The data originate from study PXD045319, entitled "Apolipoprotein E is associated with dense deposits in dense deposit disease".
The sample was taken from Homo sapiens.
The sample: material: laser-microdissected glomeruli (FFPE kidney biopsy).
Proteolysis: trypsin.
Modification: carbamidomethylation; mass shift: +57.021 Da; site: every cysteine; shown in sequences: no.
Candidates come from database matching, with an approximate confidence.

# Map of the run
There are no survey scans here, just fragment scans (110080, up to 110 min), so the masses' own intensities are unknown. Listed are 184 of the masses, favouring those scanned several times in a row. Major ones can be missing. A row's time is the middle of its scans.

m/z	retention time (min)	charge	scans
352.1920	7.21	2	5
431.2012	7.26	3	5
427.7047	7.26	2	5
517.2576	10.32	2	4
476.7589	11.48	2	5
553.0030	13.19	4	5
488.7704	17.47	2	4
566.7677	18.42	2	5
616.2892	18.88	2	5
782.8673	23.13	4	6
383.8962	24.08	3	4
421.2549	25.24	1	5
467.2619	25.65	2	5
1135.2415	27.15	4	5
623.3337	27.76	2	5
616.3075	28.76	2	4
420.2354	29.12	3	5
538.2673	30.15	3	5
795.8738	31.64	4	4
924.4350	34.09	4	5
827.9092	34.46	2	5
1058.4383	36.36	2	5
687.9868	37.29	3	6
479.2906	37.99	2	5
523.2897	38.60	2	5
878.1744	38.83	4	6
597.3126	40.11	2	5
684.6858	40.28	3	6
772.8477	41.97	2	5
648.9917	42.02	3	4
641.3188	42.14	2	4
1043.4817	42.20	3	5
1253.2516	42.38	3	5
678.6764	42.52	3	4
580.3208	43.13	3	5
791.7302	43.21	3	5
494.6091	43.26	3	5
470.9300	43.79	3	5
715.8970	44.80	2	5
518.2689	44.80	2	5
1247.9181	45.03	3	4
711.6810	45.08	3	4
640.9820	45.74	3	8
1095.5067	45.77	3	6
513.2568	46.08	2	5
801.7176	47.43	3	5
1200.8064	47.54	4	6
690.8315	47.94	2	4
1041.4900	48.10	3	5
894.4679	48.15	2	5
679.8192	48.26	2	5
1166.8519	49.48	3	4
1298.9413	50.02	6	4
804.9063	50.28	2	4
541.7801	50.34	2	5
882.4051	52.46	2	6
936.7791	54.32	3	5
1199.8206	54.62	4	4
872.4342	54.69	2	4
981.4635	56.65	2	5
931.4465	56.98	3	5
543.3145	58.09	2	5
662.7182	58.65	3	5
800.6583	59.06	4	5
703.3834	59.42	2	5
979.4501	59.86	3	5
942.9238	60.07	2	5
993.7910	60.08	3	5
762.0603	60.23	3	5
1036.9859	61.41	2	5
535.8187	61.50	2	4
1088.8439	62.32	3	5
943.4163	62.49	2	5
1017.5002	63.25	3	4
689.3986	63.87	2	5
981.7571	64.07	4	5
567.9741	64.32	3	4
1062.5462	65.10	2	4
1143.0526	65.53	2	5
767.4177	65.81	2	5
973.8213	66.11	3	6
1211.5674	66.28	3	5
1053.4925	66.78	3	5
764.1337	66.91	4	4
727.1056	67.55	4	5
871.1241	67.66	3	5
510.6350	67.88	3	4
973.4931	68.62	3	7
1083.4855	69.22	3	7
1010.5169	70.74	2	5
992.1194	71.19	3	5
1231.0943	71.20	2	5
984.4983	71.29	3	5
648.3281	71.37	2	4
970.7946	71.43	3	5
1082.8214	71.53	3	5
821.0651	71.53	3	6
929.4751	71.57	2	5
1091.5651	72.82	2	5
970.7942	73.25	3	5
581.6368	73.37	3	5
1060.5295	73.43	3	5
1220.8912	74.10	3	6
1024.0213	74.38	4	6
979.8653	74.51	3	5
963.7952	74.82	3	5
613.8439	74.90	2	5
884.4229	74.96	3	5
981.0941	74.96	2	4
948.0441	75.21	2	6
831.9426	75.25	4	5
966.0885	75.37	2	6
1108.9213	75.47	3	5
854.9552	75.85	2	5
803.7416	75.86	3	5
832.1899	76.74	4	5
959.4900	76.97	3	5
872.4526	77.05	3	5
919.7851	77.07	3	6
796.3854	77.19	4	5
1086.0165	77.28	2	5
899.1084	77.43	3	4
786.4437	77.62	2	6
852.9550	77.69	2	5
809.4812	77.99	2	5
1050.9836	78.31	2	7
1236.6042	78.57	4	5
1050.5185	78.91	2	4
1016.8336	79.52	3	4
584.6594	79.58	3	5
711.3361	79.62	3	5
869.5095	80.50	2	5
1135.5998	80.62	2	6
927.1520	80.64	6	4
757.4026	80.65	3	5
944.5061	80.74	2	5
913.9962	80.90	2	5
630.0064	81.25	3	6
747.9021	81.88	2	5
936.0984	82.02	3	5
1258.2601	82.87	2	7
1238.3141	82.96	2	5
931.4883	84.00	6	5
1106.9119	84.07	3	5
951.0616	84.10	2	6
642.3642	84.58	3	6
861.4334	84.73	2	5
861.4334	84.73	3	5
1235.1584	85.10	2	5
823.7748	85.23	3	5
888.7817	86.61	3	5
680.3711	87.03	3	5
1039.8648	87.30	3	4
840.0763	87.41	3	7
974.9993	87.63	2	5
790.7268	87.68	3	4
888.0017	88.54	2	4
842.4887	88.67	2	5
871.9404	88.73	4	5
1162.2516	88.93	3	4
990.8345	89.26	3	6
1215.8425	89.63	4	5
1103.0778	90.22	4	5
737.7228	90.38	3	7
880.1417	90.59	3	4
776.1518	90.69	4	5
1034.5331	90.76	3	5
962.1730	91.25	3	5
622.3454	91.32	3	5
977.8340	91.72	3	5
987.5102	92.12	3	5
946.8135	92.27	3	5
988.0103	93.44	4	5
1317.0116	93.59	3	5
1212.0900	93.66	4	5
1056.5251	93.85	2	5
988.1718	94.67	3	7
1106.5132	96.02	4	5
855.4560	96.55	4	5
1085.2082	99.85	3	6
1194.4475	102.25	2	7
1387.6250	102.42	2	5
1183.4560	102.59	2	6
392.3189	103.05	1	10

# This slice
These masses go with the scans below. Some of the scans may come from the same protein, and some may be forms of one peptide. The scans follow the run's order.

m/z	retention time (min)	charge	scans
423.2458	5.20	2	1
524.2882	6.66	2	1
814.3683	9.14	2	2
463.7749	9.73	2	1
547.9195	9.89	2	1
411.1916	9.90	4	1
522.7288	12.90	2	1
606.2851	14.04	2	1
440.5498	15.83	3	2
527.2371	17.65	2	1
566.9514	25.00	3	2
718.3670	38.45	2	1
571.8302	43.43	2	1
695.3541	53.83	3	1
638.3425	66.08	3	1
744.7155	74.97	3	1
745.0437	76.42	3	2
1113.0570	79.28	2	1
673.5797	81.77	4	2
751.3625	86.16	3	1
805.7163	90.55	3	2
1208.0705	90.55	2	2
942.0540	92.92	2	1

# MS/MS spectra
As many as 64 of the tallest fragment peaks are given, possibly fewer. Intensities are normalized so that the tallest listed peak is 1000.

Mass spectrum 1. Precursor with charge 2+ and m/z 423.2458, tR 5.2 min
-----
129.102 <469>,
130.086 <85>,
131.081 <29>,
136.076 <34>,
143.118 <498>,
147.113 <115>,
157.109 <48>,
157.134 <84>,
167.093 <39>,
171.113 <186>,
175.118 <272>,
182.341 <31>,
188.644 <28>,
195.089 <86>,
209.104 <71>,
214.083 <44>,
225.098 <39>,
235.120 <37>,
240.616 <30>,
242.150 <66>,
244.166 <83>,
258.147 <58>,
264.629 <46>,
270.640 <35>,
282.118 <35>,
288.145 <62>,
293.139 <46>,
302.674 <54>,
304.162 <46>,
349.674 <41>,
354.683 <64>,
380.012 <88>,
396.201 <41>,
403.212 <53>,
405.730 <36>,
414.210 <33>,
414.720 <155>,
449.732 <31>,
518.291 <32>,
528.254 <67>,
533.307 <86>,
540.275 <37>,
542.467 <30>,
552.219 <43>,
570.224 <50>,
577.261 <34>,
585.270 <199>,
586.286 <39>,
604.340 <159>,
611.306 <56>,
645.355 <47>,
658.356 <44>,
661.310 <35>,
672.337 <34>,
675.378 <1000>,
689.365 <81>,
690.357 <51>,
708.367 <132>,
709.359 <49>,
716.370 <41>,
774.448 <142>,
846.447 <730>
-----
Top candidate: AVAASK[Methyl]ER (probable, 85%)
Source protein: Histone H1.4 (H1-4, P10412) (or a close relative)
Interpreted peaks: 143.118 = a2, 157.109 = y1-H2O, 171.113 = b2, 175.118 = y1, 242.150 = b3, 258.147 = y4-H2O++, 302.674 = y5++, 304.162 = y2, 533.307 = y4, 604.340 = y5, 658.356 = y6-NH3, 675.378 = y6, 774.448 = y7

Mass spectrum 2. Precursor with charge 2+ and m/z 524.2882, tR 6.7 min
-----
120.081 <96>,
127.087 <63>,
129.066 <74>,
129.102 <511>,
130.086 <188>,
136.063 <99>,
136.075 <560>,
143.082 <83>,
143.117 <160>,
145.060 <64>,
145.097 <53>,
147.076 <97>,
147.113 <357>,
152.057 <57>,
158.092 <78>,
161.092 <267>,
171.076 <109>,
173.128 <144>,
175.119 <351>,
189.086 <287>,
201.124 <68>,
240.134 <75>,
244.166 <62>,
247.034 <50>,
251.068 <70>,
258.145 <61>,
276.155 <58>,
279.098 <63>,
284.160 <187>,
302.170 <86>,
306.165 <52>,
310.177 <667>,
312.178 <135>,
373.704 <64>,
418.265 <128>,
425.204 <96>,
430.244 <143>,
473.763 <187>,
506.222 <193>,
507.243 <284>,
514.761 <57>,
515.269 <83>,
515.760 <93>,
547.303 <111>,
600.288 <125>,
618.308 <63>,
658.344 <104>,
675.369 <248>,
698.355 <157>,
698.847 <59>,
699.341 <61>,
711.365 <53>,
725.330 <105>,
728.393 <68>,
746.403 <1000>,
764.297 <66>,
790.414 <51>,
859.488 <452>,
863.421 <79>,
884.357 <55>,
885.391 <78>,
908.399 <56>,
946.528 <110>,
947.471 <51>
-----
Top candidate: TSLAQEK[Methyl]EK (probable, 90%)
Source protein: Glutamyl aminopeptidase (ENPEP, Q07075)
Interpreted peaks: 129.102 = y1-H2O, 130.086 = y1-NH3, 147.113 = y1, 161.092 = a2, 171.076 = b2-H2O, 173.128 = int. SL-CO, 189.086 = b2, 201.124 = int. SL, 258.145 = y2-H2O, 276.155 = y2, 284.160 = b3-H2O, 302.170 = b3, 373.704 = y6++, 418.265 = y3, 430.244 = y7++, 473.763 = y8++, 547.303 = y4, 658.344 = y5-NH3, 675.369 = y5, 728.393 = y6-H2O, 746.403 = y6, 859.488 = y7, 946.528 = y8

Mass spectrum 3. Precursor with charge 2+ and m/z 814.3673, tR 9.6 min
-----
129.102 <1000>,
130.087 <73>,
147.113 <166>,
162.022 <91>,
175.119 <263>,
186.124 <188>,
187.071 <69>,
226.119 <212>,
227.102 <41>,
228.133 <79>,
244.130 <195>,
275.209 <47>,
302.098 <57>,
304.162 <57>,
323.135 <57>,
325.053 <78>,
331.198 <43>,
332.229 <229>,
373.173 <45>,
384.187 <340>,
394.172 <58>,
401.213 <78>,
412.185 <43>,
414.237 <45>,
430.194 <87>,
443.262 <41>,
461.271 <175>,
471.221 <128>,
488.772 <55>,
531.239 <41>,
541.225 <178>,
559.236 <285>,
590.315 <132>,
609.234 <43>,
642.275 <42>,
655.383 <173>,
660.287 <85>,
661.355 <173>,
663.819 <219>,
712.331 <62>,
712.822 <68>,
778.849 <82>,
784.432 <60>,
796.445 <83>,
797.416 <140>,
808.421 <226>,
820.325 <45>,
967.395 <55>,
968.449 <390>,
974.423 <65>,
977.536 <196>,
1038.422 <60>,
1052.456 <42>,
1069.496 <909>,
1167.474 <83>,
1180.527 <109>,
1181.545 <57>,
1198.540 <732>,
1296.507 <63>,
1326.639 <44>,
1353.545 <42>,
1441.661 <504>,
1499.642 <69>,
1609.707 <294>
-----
Top candidate: ADDKETCFAEEGKK (secure, 99%)
Source protein: Albumin (ALB, P02768)
Interpreted peaks: 129.102 = y1-H2O, 130.087 = y1-NH3, 147.113 = y1, 186.124 = int. GK, 187.071 = b2, 244.130 = int. DK, 275.209 = y2, 302.098 = b3, 332.229 = y3, 373.173 = int. DKE, 412.185 = b4-H2O, 430.194 = b4, 443.262 = y4-H2O, 461.271 = y4, 531.239 = a5, 541.225 = b5-H2O, 559.236 = b5, 590.315 = y5, 642.275 = b6-H2O, 660.287 = b6, 661.355 = y6, 663.819 = y11++, 712.331 = y12-H2O++, 712.822 = y12-NH3++, 778.849 = y13++, 808.421 = y7, 968.449 = y8, 1038.422 = b9, 1069.496 = y9, 1167.474 = b10, 1180.527 = y10-H2O, 1198.540 = y10, 1296.507 = b11, 1326.639 = y11, 1441.661 = y12

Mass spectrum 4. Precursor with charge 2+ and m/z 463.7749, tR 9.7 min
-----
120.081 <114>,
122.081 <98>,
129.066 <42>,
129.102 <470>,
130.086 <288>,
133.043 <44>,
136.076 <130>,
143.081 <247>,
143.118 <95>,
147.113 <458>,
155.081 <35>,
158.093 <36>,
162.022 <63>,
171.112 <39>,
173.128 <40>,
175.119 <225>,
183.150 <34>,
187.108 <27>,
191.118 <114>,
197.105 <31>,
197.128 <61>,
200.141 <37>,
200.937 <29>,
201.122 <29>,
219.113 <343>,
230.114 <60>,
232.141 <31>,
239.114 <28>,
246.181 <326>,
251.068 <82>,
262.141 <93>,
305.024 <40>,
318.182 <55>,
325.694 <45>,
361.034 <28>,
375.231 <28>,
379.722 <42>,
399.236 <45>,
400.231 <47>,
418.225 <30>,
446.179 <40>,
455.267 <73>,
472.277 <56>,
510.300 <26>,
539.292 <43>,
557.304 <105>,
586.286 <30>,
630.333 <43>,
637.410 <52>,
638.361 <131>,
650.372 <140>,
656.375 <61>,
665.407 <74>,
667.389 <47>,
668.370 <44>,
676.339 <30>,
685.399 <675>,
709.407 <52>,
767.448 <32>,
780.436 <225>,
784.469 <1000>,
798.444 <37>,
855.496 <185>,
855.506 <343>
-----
Top candidate: AAVGRPLDK (secure, 99%)
Source protein: Programmed cell death 6-interacting protein (PDCD6IP, Q8WUM4)
Interpreted peaks: 129.102 = y1-H2O, 130.086 = y1-NH3, 143.081 = b2, 143.118 = int. AV-CO, 147.113 = y1, 171.112 = int. AV, 262.141 = y2, 472.277 = y4, 637.410 = a7, 665.407 = b7, 667.389 = y6-H2O, 668.370 = y6-NH3, 685.399 = y6, 767.448 = y7-NH3, 780.436 = b8, 784.469 = y7, 855.506 = y8

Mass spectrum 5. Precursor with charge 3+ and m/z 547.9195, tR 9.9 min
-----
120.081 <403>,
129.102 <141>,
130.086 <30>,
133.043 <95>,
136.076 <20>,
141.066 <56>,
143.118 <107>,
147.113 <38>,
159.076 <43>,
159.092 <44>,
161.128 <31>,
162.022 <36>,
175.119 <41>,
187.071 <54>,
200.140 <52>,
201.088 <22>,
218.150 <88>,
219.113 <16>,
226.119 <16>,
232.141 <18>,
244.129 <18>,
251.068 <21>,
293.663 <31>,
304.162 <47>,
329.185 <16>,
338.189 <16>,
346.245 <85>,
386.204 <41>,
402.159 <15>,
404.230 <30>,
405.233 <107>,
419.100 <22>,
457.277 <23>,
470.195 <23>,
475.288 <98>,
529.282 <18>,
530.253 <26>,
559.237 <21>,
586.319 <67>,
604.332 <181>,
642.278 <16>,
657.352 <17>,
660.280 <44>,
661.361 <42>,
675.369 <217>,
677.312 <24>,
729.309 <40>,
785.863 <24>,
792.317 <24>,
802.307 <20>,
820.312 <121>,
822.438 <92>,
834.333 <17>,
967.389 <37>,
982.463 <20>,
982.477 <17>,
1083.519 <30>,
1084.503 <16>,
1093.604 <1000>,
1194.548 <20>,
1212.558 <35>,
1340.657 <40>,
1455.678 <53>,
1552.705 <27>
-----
Compared with scan 3, this peptide measures about 14.02 Da heavier. Recurring here: scan 3's b2, b5, b6 and y1. Shifted by that mass: scan 3's y3 to 346.245, y4 to 475.288, y5 to 604.332, y6 to 675.369, y7 to 822.438.
Top candidate: ADDKETCFAEEGK[Methyl]K (probable, 85%)
Source protein: Albumin (ALB, P02768)
Interpreted peaks: 120.081 = immonium F, 129.102 = y1-H2O, 130.086 = y1-NH3, 133.043 = immonium C(cam), 147.113 = y1, 159.076 = a2, 187.071 = b2, 200.140 = int. GK[Methyl], 201.088 = int. AE, 219.113 = int. FA, 244.129 = int. DK, 293.663 = y5-H2O++, 329.185 = y6-H2O++, 338.189 = y6++, 346.245 = y3, 457.277 = y4-H2O, 475.288 = y4, 559.237 = b5, 586.319 = y5-H2O, 604.332 = y5, 642.278 = b6-H2O, 657.352 = y6-H2O, 660.280 = b6, 675.369 = y6, 785.863 = y13++, 792.317 = a7, 802.307 = b7-H2O, 820.312 = b7, 822.438 = y7, 967.389 = b8, 982.463 = y8, 1083.519 = y9, 1194.548 = y10-H2O, 1212.558 = y10, 1340.657 = y11, 1455.678 = y12, 1552.705 = y13-H2O

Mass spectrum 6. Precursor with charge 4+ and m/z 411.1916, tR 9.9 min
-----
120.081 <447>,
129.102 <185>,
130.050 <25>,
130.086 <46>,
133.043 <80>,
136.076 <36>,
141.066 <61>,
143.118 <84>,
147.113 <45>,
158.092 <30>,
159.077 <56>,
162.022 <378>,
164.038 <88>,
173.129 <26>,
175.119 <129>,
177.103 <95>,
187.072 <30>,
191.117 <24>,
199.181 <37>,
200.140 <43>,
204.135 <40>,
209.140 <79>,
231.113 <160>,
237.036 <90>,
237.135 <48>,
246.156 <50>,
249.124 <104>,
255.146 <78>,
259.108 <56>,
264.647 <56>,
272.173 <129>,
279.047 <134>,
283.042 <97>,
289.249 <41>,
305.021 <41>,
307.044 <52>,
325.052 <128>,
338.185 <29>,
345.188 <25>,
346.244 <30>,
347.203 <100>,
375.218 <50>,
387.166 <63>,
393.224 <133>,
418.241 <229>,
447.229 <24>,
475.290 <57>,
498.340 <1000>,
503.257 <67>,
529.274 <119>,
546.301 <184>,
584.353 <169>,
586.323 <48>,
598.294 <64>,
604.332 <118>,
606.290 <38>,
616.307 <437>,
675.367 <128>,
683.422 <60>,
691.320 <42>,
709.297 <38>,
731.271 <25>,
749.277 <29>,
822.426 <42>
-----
The same neutral mass as scan 5, in a different charge state and at about the same time. Shared peaks include scan 5's b2, y1, y3, y4, y5, y6, y6++ and y7.
Top candidate: ADDKETCFAEEGK[Methyl]K (favoured, 70%)
Source protein: Albumin (ALB, P02768), if the peptide is right
Interpreted peaks: 120.081 = immonium F, 129.102 = y1-H2O, 130.086 = y1-NH3, 133.043 = immonium C(cam), 147.113 = y1, 159.077 = a2, 187.072 = b2, 338.185 = y6++, 346.244 = y3, 475.290 = y4, 586.323 = y5-H2O, 604.332 = y5, 675.367 = y6, 822.426 = y7

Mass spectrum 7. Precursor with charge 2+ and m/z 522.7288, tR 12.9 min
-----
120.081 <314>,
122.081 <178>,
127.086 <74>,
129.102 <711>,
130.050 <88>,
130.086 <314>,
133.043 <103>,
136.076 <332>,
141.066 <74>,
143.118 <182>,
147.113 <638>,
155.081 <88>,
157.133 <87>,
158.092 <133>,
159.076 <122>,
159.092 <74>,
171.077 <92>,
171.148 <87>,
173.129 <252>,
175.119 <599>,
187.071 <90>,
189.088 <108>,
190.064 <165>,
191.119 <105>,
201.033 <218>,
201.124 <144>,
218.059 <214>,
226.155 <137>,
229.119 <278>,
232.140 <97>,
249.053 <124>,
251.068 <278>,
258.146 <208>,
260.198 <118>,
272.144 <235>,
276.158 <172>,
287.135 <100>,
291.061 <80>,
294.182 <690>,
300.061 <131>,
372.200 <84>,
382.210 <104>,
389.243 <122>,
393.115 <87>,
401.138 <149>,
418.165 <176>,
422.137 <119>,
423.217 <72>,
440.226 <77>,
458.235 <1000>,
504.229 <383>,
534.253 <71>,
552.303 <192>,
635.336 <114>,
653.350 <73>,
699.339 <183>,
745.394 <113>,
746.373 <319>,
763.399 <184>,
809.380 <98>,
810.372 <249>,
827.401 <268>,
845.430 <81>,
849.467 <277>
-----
Top candidate: GCQM[Oxidation]YLEK (secure, 99%)
Source protein: Glutamyl aminopeptidase (ENPEP, Q07075)
Interpreted peaks: 129.102 = y1-H2O, 130.086 = y1-NH3, 133.043 = immonium C(cam), 136.076 = immonium Y, 147.113 = y1, 190.064 = a2, 218.059 = b2, 258.146 = y2-H2O, 276.158 = y2, 389.243 = y3, 552.303 = y4, 635.336 = y5-CH4SO, 699.339 = y5, 763.399 = y6-CH4SO, 809.380 = y6-H2O, 810.372 = y6-NH3, 827.401 = y6

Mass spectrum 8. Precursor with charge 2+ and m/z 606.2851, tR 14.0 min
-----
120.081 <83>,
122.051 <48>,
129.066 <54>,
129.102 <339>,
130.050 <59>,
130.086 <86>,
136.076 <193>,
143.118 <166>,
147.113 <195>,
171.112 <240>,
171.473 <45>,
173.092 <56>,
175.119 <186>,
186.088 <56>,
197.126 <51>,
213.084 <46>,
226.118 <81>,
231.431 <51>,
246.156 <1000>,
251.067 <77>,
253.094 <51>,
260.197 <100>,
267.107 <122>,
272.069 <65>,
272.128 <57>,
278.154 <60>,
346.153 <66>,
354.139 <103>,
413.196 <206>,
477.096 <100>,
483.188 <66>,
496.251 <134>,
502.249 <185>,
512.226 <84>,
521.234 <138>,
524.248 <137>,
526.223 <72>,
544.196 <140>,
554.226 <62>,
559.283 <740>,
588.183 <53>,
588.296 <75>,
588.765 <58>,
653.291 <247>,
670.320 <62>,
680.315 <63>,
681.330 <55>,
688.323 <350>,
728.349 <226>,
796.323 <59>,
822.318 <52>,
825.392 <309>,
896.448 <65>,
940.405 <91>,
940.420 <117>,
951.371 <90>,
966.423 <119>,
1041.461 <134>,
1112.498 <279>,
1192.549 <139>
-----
Top candidate: VATDHEPTDAR (secure, 99%)
Source protein: Glutamyl aminopeptidase (ENPEP, Q07075)
Interpreted peaks: 143.118 = a2, 171.112 = b2, 173.092 = int. AT, 175.119 = y1, 246.156 = y2, 253.094 = int. DH, 267.107 = int. HE, 354.139 = int. TDH, 413.196 = y7++, 496.251 = a5, 512.226 = y9-H2O++, 521.234 = y9++, 524.248 = b5, 559.283 = y5, 653.291 = b6, 670.320 = y6-H2O, 688.323 = y6, 825.392 = y7, 940.405 = y8, 966.423 = b9, 1041.461 = y9, 1112.498 = y10

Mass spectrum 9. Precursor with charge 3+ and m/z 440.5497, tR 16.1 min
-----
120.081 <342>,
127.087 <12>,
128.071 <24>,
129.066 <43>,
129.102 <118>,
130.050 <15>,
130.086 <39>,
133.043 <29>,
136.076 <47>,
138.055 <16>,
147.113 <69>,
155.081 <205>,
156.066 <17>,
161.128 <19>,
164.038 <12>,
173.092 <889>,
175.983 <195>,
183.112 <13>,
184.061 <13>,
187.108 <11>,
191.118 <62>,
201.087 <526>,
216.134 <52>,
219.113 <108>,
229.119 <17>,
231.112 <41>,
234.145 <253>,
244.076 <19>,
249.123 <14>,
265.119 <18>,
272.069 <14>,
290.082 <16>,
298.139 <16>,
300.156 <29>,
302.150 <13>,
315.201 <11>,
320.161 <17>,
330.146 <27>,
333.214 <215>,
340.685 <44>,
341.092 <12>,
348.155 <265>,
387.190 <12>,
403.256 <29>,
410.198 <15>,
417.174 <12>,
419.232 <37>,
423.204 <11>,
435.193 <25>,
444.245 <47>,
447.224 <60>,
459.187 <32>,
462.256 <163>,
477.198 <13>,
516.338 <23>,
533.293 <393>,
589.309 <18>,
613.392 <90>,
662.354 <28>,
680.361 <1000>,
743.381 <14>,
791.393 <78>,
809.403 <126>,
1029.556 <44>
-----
Top candidate: ECCEKPLLE[Methyl]K (uncertain, 40%)
Source protein: Albumin (ALB, P02768), if the peptide is right
Interpreted peaks: 129.102 = y1-H2O, 130.086 = y1-NH3, 133.043 = immonium C(cam), 147.113 = y1, 272.069 = b2-H2O, 290.082 = b2, 403.256 = y3, 516.338 = y4, 613.392 = y5

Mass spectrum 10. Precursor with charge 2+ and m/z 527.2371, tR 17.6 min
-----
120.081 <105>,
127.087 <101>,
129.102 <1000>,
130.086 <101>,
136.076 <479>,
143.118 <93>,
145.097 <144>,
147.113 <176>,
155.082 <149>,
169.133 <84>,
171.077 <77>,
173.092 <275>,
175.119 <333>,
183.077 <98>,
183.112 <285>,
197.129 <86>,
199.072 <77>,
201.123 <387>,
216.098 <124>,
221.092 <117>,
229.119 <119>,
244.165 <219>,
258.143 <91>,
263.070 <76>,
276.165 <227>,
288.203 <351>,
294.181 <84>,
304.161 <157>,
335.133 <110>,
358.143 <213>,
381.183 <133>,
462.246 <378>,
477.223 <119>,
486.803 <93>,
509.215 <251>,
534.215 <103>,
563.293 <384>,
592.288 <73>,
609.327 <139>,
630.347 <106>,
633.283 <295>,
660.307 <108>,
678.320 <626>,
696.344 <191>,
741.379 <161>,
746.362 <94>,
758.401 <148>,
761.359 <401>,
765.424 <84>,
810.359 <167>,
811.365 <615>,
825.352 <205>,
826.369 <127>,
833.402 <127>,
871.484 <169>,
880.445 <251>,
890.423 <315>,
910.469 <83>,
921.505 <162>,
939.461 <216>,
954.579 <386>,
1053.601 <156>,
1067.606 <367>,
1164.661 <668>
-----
Top candidate: EVM[Oxidation]DTWTR (secure, 99%)
Source protein: Glutamyl aminopeptidase (ENPEP, Q07075)
Interpreted peaks: 175.119 = y1, 201.123 = a2, 229.119 = b2, 276.165 = y2, 358.143 = b3-H2O, 462.246 = y3, 563.293 = y4, 660.307 = y5-H2O, 678.320 = y5, 761.359 = y6-CH4SO, 825.352 = y6
Looks chimeric with: EATNPPVIQEEKPK (3+, m/z 527.28): 147.113 = y1, 244.165 = y2, 630.347 = y5, 758.401 = y6, 871.484 = y7, 1067.606 = y9, 1164.661 = y10

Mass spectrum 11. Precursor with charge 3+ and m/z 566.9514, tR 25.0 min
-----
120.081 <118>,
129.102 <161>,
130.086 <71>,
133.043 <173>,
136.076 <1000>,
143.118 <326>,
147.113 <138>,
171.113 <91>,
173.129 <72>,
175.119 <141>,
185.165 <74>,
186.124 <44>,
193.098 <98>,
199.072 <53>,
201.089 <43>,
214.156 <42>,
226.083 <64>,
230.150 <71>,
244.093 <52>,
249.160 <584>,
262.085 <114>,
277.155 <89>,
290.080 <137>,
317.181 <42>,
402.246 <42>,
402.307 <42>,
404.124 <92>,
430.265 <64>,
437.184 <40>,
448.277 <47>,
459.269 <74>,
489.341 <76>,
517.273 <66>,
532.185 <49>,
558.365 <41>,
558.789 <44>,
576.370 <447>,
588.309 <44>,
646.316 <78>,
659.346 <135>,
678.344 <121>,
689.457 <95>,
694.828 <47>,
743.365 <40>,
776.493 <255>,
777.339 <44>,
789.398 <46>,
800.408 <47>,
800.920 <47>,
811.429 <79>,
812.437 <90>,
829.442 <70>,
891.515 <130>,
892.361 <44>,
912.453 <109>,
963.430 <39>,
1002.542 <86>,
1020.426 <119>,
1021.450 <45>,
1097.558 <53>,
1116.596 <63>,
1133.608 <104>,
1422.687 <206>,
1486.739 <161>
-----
Top candidate: YICENQDSISSK[Methyl]LK (probable, 90%)
Source protein: Albumin (ALB, P02768)
Interpreted peaks: 129.102 = y1-H2O, 130.086 = y1-NH3, 133.043 = immonium C(cam), 136.076 = immonium Y, 147.113 = y1, 226.083 = int. EN-H2O, 230.150 = int. SK[Methyl], 244.093 = int. EN, 249.160 = a2, 262.085 = int. CE-CO, 277.155 = b2, 290.080 = int. CE, 317.181 = int. SSK[Methyl], 402.307 = y3, 404.124 = int. CEN, 430.265 = int. ISSK[Methyl], 437.184 = b3, 489.341 = y4, 532.185 = int. CENQ, 558.365 = y5-H2O, 576.370 = y5, 689.457 = y6, 776.493 = y7, 891.515 = y8, 1002.542 = y9-NH3, 1116.596 = y10-NH3, 1133.608 = y10, 1422.687 = y12

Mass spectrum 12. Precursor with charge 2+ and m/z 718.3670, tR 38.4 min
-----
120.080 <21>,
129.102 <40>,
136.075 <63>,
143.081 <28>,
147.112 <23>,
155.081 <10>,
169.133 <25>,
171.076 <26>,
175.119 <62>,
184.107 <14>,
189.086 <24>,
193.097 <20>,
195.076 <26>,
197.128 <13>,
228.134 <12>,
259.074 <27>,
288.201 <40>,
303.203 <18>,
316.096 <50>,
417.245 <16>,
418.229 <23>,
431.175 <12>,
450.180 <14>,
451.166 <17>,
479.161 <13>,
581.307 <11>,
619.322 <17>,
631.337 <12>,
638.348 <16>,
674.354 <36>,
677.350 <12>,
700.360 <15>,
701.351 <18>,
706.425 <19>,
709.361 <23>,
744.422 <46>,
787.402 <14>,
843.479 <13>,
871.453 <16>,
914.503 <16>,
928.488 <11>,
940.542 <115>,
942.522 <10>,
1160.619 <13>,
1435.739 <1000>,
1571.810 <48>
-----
Top candidate: QM[Oxidation]GYPVLNVN[Deamidated]GVK (probable, 85%) or QM[Oxidation]GYPVLN[Deamidated]VNGVK (outside chance, 10%)
These differ only in where the modification sits.
Source protein: Glutamyl aminopeptidase (ENPEP, Q07075)
Interpreted peaks for the first candidate: 129.102 = y1-H2O, 136.075 = immonium Y, 147.112 = y1, 259.074 = b2-NH3, 303.203 = y3, 316.096 = b3-NH3, 418.229 = y4, 479.161 = b4-NH3, 631.337 = y6, 638.348 = int. PVLNVN[Deamidated], 709.361 = precursor-H2O++, 744.422 = y7, 843.479 = y8, 940.542 = y9, 1160.619 = y11

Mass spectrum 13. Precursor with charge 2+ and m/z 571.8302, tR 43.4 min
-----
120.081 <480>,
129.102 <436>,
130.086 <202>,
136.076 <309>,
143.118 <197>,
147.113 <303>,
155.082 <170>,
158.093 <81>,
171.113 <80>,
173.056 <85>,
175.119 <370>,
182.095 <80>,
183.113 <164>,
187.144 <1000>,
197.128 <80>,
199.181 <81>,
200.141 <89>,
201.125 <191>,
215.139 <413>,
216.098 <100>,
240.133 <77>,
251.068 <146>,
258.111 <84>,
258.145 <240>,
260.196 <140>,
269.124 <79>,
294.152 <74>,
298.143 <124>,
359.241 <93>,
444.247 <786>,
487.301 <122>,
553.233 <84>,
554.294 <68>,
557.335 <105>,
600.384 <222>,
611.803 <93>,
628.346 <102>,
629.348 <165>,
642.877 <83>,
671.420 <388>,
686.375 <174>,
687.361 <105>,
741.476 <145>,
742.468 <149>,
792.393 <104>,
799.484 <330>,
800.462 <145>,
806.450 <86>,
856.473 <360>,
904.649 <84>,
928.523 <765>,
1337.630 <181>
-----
Top candidate: TLEQALQLAR (secure, 99%)
Source protein: Dystonin (DST, Q03001)
Interpreted peaks: 158.093 = y1-NH3, 175.119 = y1, 187.144 = a2, 197.128 = b2-H2O, 215.139 = b2, 359.241 = y3, 487.301 = y4, 600.384 = y5, 671.420 = y6, 799.484 = y7, 928.523 = y8

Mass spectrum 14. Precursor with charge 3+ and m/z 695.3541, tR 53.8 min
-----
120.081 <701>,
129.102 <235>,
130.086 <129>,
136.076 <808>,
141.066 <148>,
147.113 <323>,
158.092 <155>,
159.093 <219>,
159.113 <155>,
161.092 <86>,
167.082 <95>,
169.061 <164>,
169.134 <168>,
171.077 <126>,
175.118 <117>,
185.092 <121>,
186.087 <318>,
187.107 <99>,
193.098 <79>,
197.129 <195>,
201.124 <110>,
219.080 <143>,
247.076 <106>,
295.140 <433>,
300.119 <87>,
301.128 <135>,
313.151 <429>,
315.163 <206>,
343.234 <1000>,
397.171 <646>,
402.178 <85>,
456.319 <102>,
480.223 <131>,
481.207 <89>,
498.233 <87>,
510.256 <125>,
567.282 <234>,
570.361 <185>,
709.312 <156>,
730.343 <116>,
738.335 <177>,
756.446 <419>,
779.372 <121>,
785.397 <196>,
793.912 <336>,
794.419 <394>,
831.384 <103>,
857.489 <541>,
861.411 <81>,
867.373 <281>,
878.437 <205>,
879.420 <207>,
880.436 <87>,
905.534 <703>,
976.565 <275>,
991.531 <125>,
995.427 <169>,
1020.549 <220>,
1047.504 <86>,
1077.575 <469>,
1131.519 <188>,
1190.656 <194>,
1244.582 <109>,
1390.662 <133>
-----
Top candidate: ANPSQPPSDLGYTWNIPVK (secure, 99%)
Source protein: Glutamyl aminopeptidase (ENPEP, Q07075)
Interpreted peaks: 129.102 = y1-H2O, 130.086 = y1-NH3, 136.076 = immonium Y, 147.113 = y1, 158.092 = a2, 159.093 = immonium W, 167.082 = int. PS-H2O, 169.061 = b2-NH3, 169.134 = int. PV-CO, 185.092 = int. PS, 186.087 = b2, 197.129 = int. PV, 295.140 = int. PSQ-H2O, 300.119 = int. PSD, 301.128 = int. WN, 313.151 = int. PSQ, 343.234 = y3, 397.171 = int. PPSD, 402.178 = int. TWN, 456.319 = y4, 480.223 = b5-H2O, 481.207 = b5-NH3, 498.233 = b5, 510.256 = int. PPSDL, 567.282 = int. PPSDLG, 570.361 = y5, 756.446 = y6, 779.372 = b8, 785.397 = y14-NH3++, 793.912 = y14++, 794.419 = y14++ isotope, 857.489 = y7, 1020.549 = y8, 1077.575 = y9, 1190.656 = y10

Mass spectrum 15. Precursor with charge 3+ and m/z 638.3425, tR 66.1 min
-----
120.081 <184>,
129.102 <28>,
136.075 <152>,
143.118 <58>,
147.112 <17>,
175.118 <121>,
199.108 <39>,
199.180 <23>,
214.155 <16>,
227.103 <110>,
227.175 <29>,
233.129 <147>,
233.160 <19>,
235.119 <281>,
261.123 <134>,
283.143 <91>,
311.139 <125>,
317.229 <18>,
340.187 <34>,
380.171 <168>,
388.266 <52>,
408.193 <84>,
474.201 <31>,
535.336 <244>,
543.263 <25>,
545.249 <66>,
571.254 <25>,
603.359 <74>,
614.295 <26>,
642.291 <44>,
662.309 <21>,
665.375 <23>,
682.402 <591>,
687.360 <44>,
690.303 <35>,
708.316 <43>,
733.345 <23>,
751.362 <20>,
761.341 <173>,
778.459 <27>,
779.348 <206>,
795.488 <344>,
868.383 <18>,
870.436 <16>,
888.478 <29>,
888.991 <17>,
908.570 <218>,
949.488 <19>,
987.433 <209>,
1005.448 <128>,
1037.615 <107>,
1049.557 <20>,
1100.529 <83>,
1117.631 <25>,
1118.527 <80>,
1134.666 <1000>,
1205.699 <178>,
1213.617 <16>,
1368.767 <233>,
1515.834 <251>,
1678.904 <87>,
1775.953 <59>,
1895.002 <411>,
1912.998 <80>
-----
Top candidate: HPYFYAPELLFFAK[Methyl]R (probable, 90%)
Source protein: Albumin (ALB, P02768)
Interpreted peaks: 120.081 = immonium F, 136.075 = immonium Y, 175.118 = y1, 199.108 = int. PE-CO, 199.180 = int. LL-CO, 214.155 = int. AK[Methyl], 227.103 = int. PE, 227.175 = int. LL, 233.129 = int. PY-CO, 235.119 = b2, 261.123 = int. PY, 283.143 = int. YF-CO, 311.139 = int. YF, 317.229 = y2, 340.187 = int. PEL, 380.171 = b3-H2O, 388.266 = y3, 408.193 = int. PYF, 474.201 = int. YFY, 535.336 = y4, 545.249 = b4, 571.254 = int. PYFY, 603.359 = y10++, 642.291 = int. PYFYA, 665.375 = y5-NH3, 682.402 = y5, 690.303 = b5-H2O, 708.316 = b5, 761.341 = b6-H2O, 778.459 = y6-NH3, 779.348 = b6, 795.488 = y6, 888.478 = y14++, 908.570 = y7, 987.433 = b8-H2O, 1005.448 = b8, 1037.615 = y8, 1100.529 = b9-H2O, 1117.631 = y9-NH3, 1118.527 = b9, 1134.666 = y9, 1205.699 = y10, 1368.767 = y11, 1515.834 = y12, 1678.904 = y13, 1775.953 = y14, 1912.998 = precursor

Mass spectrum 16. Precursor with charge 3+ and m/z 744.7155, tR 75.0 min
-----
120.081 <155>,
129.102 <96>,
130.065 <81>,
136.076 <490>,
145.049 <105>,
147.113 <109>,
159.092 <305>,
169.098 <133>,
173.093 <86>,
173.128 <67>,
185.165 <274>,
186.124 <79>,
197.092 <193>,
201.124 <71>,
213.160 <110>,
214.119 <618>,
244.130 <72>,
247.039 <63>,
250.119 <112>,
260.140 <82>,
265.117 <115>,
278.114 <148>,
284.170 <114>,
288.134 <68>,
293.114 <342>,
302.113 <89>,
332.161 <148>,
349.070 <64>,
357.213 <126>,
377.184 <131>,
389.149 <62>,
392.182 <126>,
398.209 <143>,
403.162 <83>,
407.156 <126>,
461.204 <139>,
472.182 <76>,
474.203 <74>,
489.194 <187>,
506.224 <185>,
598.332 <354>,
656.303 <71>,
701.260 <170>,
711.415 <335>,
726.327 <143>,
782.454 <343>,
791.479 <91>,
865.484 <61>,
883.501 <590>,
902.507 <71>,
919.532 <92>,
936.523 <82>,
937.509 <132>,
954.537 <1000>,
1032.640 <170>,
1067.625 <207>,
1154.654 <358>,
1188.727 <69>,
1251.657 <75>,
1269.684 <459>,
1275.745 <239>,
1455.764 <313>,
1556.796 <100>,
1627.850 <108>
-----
Top candidate: VNYEVATWDSIATALSLNHK (secure, 99%)
Source protein: Glutamyl aminopeptidase (ENPEP, Q07075)
Interpreted peaks: 129.102 = y1-H2O, 136.076 = immonium Y, 147.113 = y1, 159.092 = immonium W, 173.093 = int. AT, 173.128 = int. SI-CO, 186.124 = a2, 197.092 = b2-NH3, 201.124 = int. SI, 214.119 = b2, 244.130 = int. ATA, 250.119 = int. NY-CO, 260.140 = int. TW-CO, 265.117 = int. YE-CO, 278.114 = int. NY, 284.170 = y2, 288.134 = int. TW, 293.114 = int. YE, 302.113 = int. WD, 357.213 = int. IATA, 377.184 = b3, 389.149 = int. WDS, 392.182 = int. YEV, 403.162 = int. TWD, 407.156 = int. NYE, 489.194 = b4-NH3, 506.224 = b4, 598.332 = y5, 711.415 = y6, 782.454 = y7, 865.484 = y8-H2O, 883.501 = y8, 936.523 = y9-H2O, 937.509 = y9-NH3, 954.537 = y9, 1067.625 = y10, 1154.654 = y11, 1269.684 = y12, 1455.764 = y13, 1556.796 = y14, 1627.850 = y15

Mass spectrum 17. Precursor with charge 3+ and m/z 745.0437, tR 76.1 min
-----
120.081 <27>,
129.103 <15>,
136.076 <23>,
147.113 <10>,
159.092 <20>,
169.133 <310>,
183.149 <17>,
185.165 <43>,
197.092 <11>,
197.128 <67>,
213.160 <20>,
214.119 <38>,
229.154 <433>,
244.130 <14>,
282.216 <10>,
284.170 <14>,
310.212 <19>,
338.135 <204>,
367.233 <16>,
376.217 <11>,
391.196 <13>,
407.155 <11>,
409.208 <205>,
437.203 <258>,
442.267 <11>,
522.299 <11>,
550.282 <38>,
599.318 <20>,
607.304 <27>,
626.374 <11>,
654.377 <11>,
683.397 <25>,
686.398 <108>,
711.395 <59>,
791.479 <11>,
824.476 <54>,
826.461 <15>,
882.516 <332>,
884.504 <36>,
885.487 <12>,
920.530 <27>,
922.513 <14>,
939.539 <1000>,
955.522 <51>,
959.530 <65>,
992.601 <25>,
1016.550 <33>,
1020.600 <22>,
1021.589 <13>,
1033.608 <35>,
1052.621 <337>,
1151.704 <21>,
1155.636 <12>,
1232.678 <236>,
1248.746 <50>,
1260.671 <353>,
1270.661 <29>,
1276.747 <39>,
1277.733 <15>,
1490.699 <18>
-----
Compared with scan 16, the neutral mass is about 0.98 Da heavier. Shared peaks include scan 16's b2, y1 and y2. Moved by the same mass: scan 16's y5 to 599.318, y9 to 955.522, y11 to 1155.636, y12 to 1270.661.
Top candidate: VNYEVATWDSIATALSLN[Deamidated]HK (probable, 85%)
Source protein: Glutamyl aminopeptidase (ENPEP, Q07075)
Interpreted peaks: 129.103 = y1-H2O, 136.076 = immonium Y, 147.113 = y1, 159.092 = immonium W, 197.092 = b2-NH3, 214.119 = b2, 284.170 = y2, 599.318 = y5, 955.522 = y9, 1155.636 = y11, 1270.661 = y12

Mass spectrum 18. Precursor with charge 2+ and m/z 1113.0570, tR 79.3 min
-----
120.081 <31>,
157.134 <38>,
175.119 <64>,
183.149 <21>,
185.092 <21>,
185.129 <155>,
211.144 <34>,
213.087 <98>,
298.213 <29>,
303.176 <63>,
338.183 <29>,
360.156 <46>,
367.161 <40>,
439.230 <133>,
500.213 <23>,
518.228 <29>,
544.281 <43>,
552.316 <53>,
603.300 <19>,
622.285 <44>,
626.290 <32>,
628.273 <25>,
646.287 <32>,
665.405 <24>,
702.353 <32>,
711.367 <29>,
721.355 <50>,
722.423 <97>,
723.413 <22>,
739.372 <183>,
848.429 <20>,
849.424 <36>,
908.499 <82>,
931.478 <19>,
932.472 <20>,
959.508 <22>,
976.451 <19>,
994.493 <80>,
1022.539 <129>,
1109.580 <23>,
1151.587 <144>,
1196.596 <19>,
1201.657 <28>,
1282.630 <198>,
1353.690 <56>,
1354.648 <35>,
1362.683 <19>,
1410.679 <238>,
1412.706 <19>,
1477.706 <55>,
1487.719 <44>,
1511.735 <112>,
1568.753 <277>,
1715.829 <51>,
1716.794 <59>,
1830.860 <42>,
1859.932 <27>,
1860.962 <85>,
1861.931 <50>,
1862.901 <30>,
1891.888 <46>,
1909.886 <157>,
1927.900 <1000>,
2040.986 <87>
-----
Top candidate: IAIPDFGTGAMENWGLITYR (secure, 99%)
Source protein: Glutamyl aminopeptidase (ENPEP, Q07075)
Interpreted peaks: 120.081 = immonium F, 157.134 = a2, 175.119 = y1, 183.149 = int. IP-CO, 185.092 = int. PD-CO, 185.129 = b2, 211.144 = int. IP, 213.087 = int. PD, 298.213 = b3, 338.183 = y2, 360.156 = int. PDF, 439.230 = y3, 518.228 = int. PDFGT, 552.316 = y4, 665.405 = y5, 722.423 = y6, 908.499 = y7, 1022.539 = y8, 1151.587 = y9, 1282.630 = y10, 1410.679 = y12, 1511.735 = y13, 1568.753 = y14, 1715.829 = y15, 1830.860 = y16, 1909.886 = y17-H2O, 1927.900 = y17, 2040.986 = y18

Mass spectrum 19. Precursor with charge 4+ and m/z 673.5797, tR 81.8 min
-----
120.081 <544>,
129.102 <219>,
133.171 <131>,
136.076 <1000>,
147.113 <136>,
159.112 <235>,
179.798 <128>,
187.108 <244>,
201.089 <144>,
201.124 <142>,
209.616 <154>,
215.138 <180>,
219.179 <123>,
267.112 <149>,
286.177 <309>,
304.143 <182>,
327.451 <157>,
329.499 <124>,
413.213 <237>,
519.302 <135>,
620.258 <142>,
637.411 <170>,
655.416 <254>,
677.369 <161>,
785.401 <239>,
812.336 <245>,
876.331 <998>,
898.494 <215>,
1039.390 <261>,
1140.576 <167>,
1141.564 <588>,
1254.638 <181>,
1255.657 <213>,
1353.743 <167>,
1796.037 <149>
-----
Top candidate: RM[Oxidation]PCAEDYLSVVLN[Deamidated]QLCVLHEK (uncertain, 60%) or RM[Oxidation]PCAEDYLSVVLNQ[Deamidated]LCVLHEK (outside chance, 35%)
These differ only in where the modification sits.
Source protein: Albumin (ALB, P02768)
Interpreted peaks for the first candidate: 129.102 = y1-H2O, 136.076 = immonium Y, 147.113 = y1, 159.112 = int. SV-CO, 187.108 = int. SV, 201.124 = int. LS, 286.177 = int. SVV, 304.143 = b2, 413.213 = y3, 620.258 = b10++, 677.369 = y11++, 785.401 = y6, 812.336 = b7-CH4SO, 876.331 = b7, 898.494 = y7, 1039.390 = b8, 1141.564 = y9, 1254.638 = y10, 1353.743 = y11

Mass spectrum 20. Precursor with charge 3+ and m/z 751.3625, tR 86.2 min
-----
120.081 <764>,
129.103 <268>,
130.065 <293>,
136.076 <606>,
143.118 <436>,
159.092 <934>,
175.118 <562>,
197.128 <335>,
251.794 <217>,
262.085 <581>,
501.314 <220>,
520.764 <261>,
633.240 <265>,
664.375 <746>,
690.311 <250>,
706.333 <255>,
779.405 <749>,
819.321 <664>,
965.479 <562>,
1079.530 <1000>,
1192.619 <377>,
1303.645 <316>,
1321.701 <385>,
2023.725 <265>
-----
Top candidate: NM[Oxidation]AWNWIQLNWDYLVNR (secure, 99%)
Source protein: Glutamyl aminopeptidase (ENPEP, Q07075)
Interpreted peaks: 136.076 = immonium Y, 159.092 = immonium W, 175.118 = y1, 262.085 = b2, 501.314 = y4, 633.240 = b5, 664.375 = y5, 779.405 = y6, 819.321 = b6, 965.479 = y7, 1079.530 = y8, 1192.619 = y9, 1303.645 = y10-NH3

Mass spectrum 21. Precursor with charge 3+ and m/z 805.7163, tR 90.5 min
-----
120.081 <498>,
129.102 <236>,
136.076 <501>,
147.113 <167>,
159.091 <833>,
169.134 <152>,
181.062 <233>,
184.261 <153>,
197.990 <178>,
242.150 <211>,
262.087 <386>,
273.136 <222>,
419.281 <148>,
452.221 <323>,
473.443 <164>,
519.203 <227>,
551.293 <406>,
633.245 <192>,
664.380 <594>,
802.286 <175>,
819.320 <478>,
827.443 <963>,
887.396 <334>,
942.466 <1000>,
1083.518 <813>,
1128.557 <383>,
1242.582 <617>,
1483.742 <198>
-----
Against scan 20, the neutral mass is about 163.06 Da heavier. Shared peaks include scan 20's b2, b5 and b6. Shifted by that mass: that scan's y4 to 664.380 (y5 here), y5 to 827.443 (y6 here), y6 to 942.466 (y7 here), y7 to 1128.557 (y8 here), y8 to 1242.582 (y9 here).
Top candidate: NM[Oxidation]AWNWIQLNWDYLVNRY (secure, 99%)
Source protein: Glutamyl aminopeptidase (ENPEP, Q07075)
Interpreted peaks: 136.076 = immonium Y, 159.091 = immonium W, 242.150 = int. IQ, 262.087 = b2, 452.221 = y3, 519.203 = b4, 551.293 = y4, 633.245 = b5, 664.380 = y5, 802.286 = b6-NH3, 819.320 = b6, 827.443 = y6, 942.466 = y7, 1128.557 = y8, 1242.582 = y9, 1483.742 = y11

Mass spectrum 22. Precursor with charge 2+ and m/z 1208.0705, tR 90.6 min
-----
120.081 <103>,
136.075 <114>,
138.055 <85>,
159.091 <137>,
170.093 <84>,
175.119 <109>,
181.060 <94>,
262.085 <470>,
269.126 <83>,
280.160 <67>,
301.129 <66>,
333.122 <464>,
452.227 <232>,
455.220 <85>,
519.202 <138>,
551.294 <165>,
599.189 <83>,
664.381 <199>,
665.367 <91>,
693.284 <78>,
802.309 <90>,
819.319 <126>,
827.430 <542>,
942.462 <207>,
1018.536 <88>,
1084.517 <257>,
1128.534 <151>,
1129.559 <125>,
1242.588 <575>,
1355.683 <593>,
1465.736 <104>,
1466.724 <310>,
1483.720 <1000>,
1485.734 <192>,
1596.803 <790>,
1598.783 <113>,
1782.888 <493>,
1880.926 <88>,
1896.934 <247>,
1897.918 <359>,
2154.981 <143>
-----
Same neutral mass as scan 21, in a different charge state and at about the same time. Recurring here: scan 21's y3, y4, y5, y6, y7, y8, y9 and y11.
Top candidate: NM[Oxidation]AWNWIQLNWDYLVNRY (secure, 99%)
Source protein: Glutamyl aminopeptidase (ENPEP, Q07075)
Interpreted peaks: 136.075 = immonium Y, 159.091 = immonium W, 262.085 = b2, 269.126 = b3-CH4SO, 301.129 = int. WN, 333.122 = b3, 452.227 = y3, 519.202 = b4, 551.294 = y4, 664.381 = y5, 802.309 = b6-NH3, 819.319 = b6, 827.430 = y6, 942.462 = y7, 1128.534 = y8, 1242.588 = y9, 1355.683 = y10, 1465.736 = y11-H2O, 1466.724 = y11-NH3, 1483.720 = y11, 1596.803 = y12, 1782.888 = y13, 1896.934 = y14

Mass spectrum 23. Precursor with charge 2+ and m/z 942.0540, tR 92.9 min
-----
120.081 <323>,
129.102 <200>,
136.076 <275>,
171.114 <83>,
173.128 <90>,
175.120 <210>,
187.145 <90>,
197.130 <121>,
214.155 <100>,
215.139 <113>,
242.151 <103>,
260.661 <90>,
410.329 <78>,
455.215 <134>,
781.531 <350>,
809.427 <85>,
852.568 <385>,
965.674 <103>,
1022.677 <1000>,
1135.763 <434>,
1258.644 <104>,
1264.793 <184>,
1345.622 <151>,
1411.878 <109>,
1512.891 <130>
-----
Top candidate: QLETFELGLAPIAVILR (secure, 99%)
Source protein: Dystonin (DST, Q03001)
Interpreted peaks: 120.081 = immonium F, 171.114 = int. LG, 175.120 = y1, 214.155 = a2, 242.151 = b2, 455.215 = b4-NH3, 781.531 = y7, 852.568 = y8, 1022.677 = y10, 1135.763 = y11, 1264.793 = y12, 1411.878 = y13

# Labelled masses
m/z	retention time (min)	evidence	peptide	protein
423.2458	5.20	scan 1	AVAASK[Methyl]ER	H1-4 (or a close relative)
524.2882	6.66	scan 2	TSLAQEK[Methyl]EK	ENPEP
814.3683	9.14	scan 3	ADDKETCFAEEGKK	ALB
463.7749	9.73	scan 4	AAVGRPLDK	PDCD6IP
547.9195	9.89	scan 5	ADDKETCFAEEGK[Methyl]K	ALB
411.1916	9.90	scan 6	ADDKETCFAEEGK[Methyl]K (uncertain)	ALB, if the peptide is right
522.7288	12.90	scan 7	GCQM[Oxidation]YLEK	ENPEP
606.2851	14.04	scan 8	VATDHEPTDAR	ENPEP
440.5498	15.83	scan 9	ECCEKPLLE[Methyl]K (only a guess)	ALB, if the peptide is right
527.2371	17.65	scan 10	EVM[Oxidation]DTWTR	ENPEP
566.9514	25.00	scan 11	YICENQDSISSK[Methyl]LK	ALB
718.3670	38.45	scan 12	QM[Oxidation]GYPVLNVN[Deamidated]GVK (site uncertain)	ENPEP
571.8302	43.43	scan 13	TLEQALQLAR	DST
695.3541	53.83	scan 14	ANPSQPPSDLGYTWNIPVK	ENPEP
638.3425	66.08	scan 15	HPYFYAPELLFFAK[Methyl]R	ALB
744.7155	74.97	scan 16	VNYEVATWDSIATALSLNHK	ENPEP
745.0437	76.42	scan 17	VNYEVATWDSIATALSLN[Deamidated]HK	ENPEP
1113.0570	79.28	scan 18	IAIPDFGTGAMENWGLITYR	ENPEP
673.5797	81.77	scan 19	RM[Oxidation]PCAEDYLSVVLN[Deamidated]QLCVLHEK (site uncertain)	ALB
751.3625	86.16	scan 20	NM[Oxidation]AWNWIQLNWDYLVNR	ENPEP
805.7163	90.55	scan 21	NM[Oxidation]AWNWIQLNWDYLVNRY	ENPEP
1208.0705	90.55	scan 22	NM[Oxidation]AWNWIQLNWDYLVNRY	ENPEP
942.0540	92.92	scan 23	QLETFELGLAPIAVILR	DST

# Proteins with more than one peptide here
- Scans 2, 7, 8, 10, 12, 14, 16, 17, 18, 20, 21 and 22: 10 peptides of Glutamyl aminopeptidase (ENPEP, Q07075). These scans cover residues 218-228, 349-368, 501-508, 533-553, 566-584, 629-648, 810-818 and 865-882 of its 957 residues.
- Scans 3, 5, 11, 15 and 19: 4 peptides of Albumin (ALB, P02768). These scans cover residues 170-184, 287-300, 469-490 and 585-598 of its 609 residues. Scans 6 and 9 may belong here too.
- Scans 13 and 23: 2 peptides of Dystonin (DST, Q03001). These scans cover residues 3434-3450 and 5713-5722 of its 7570 residues.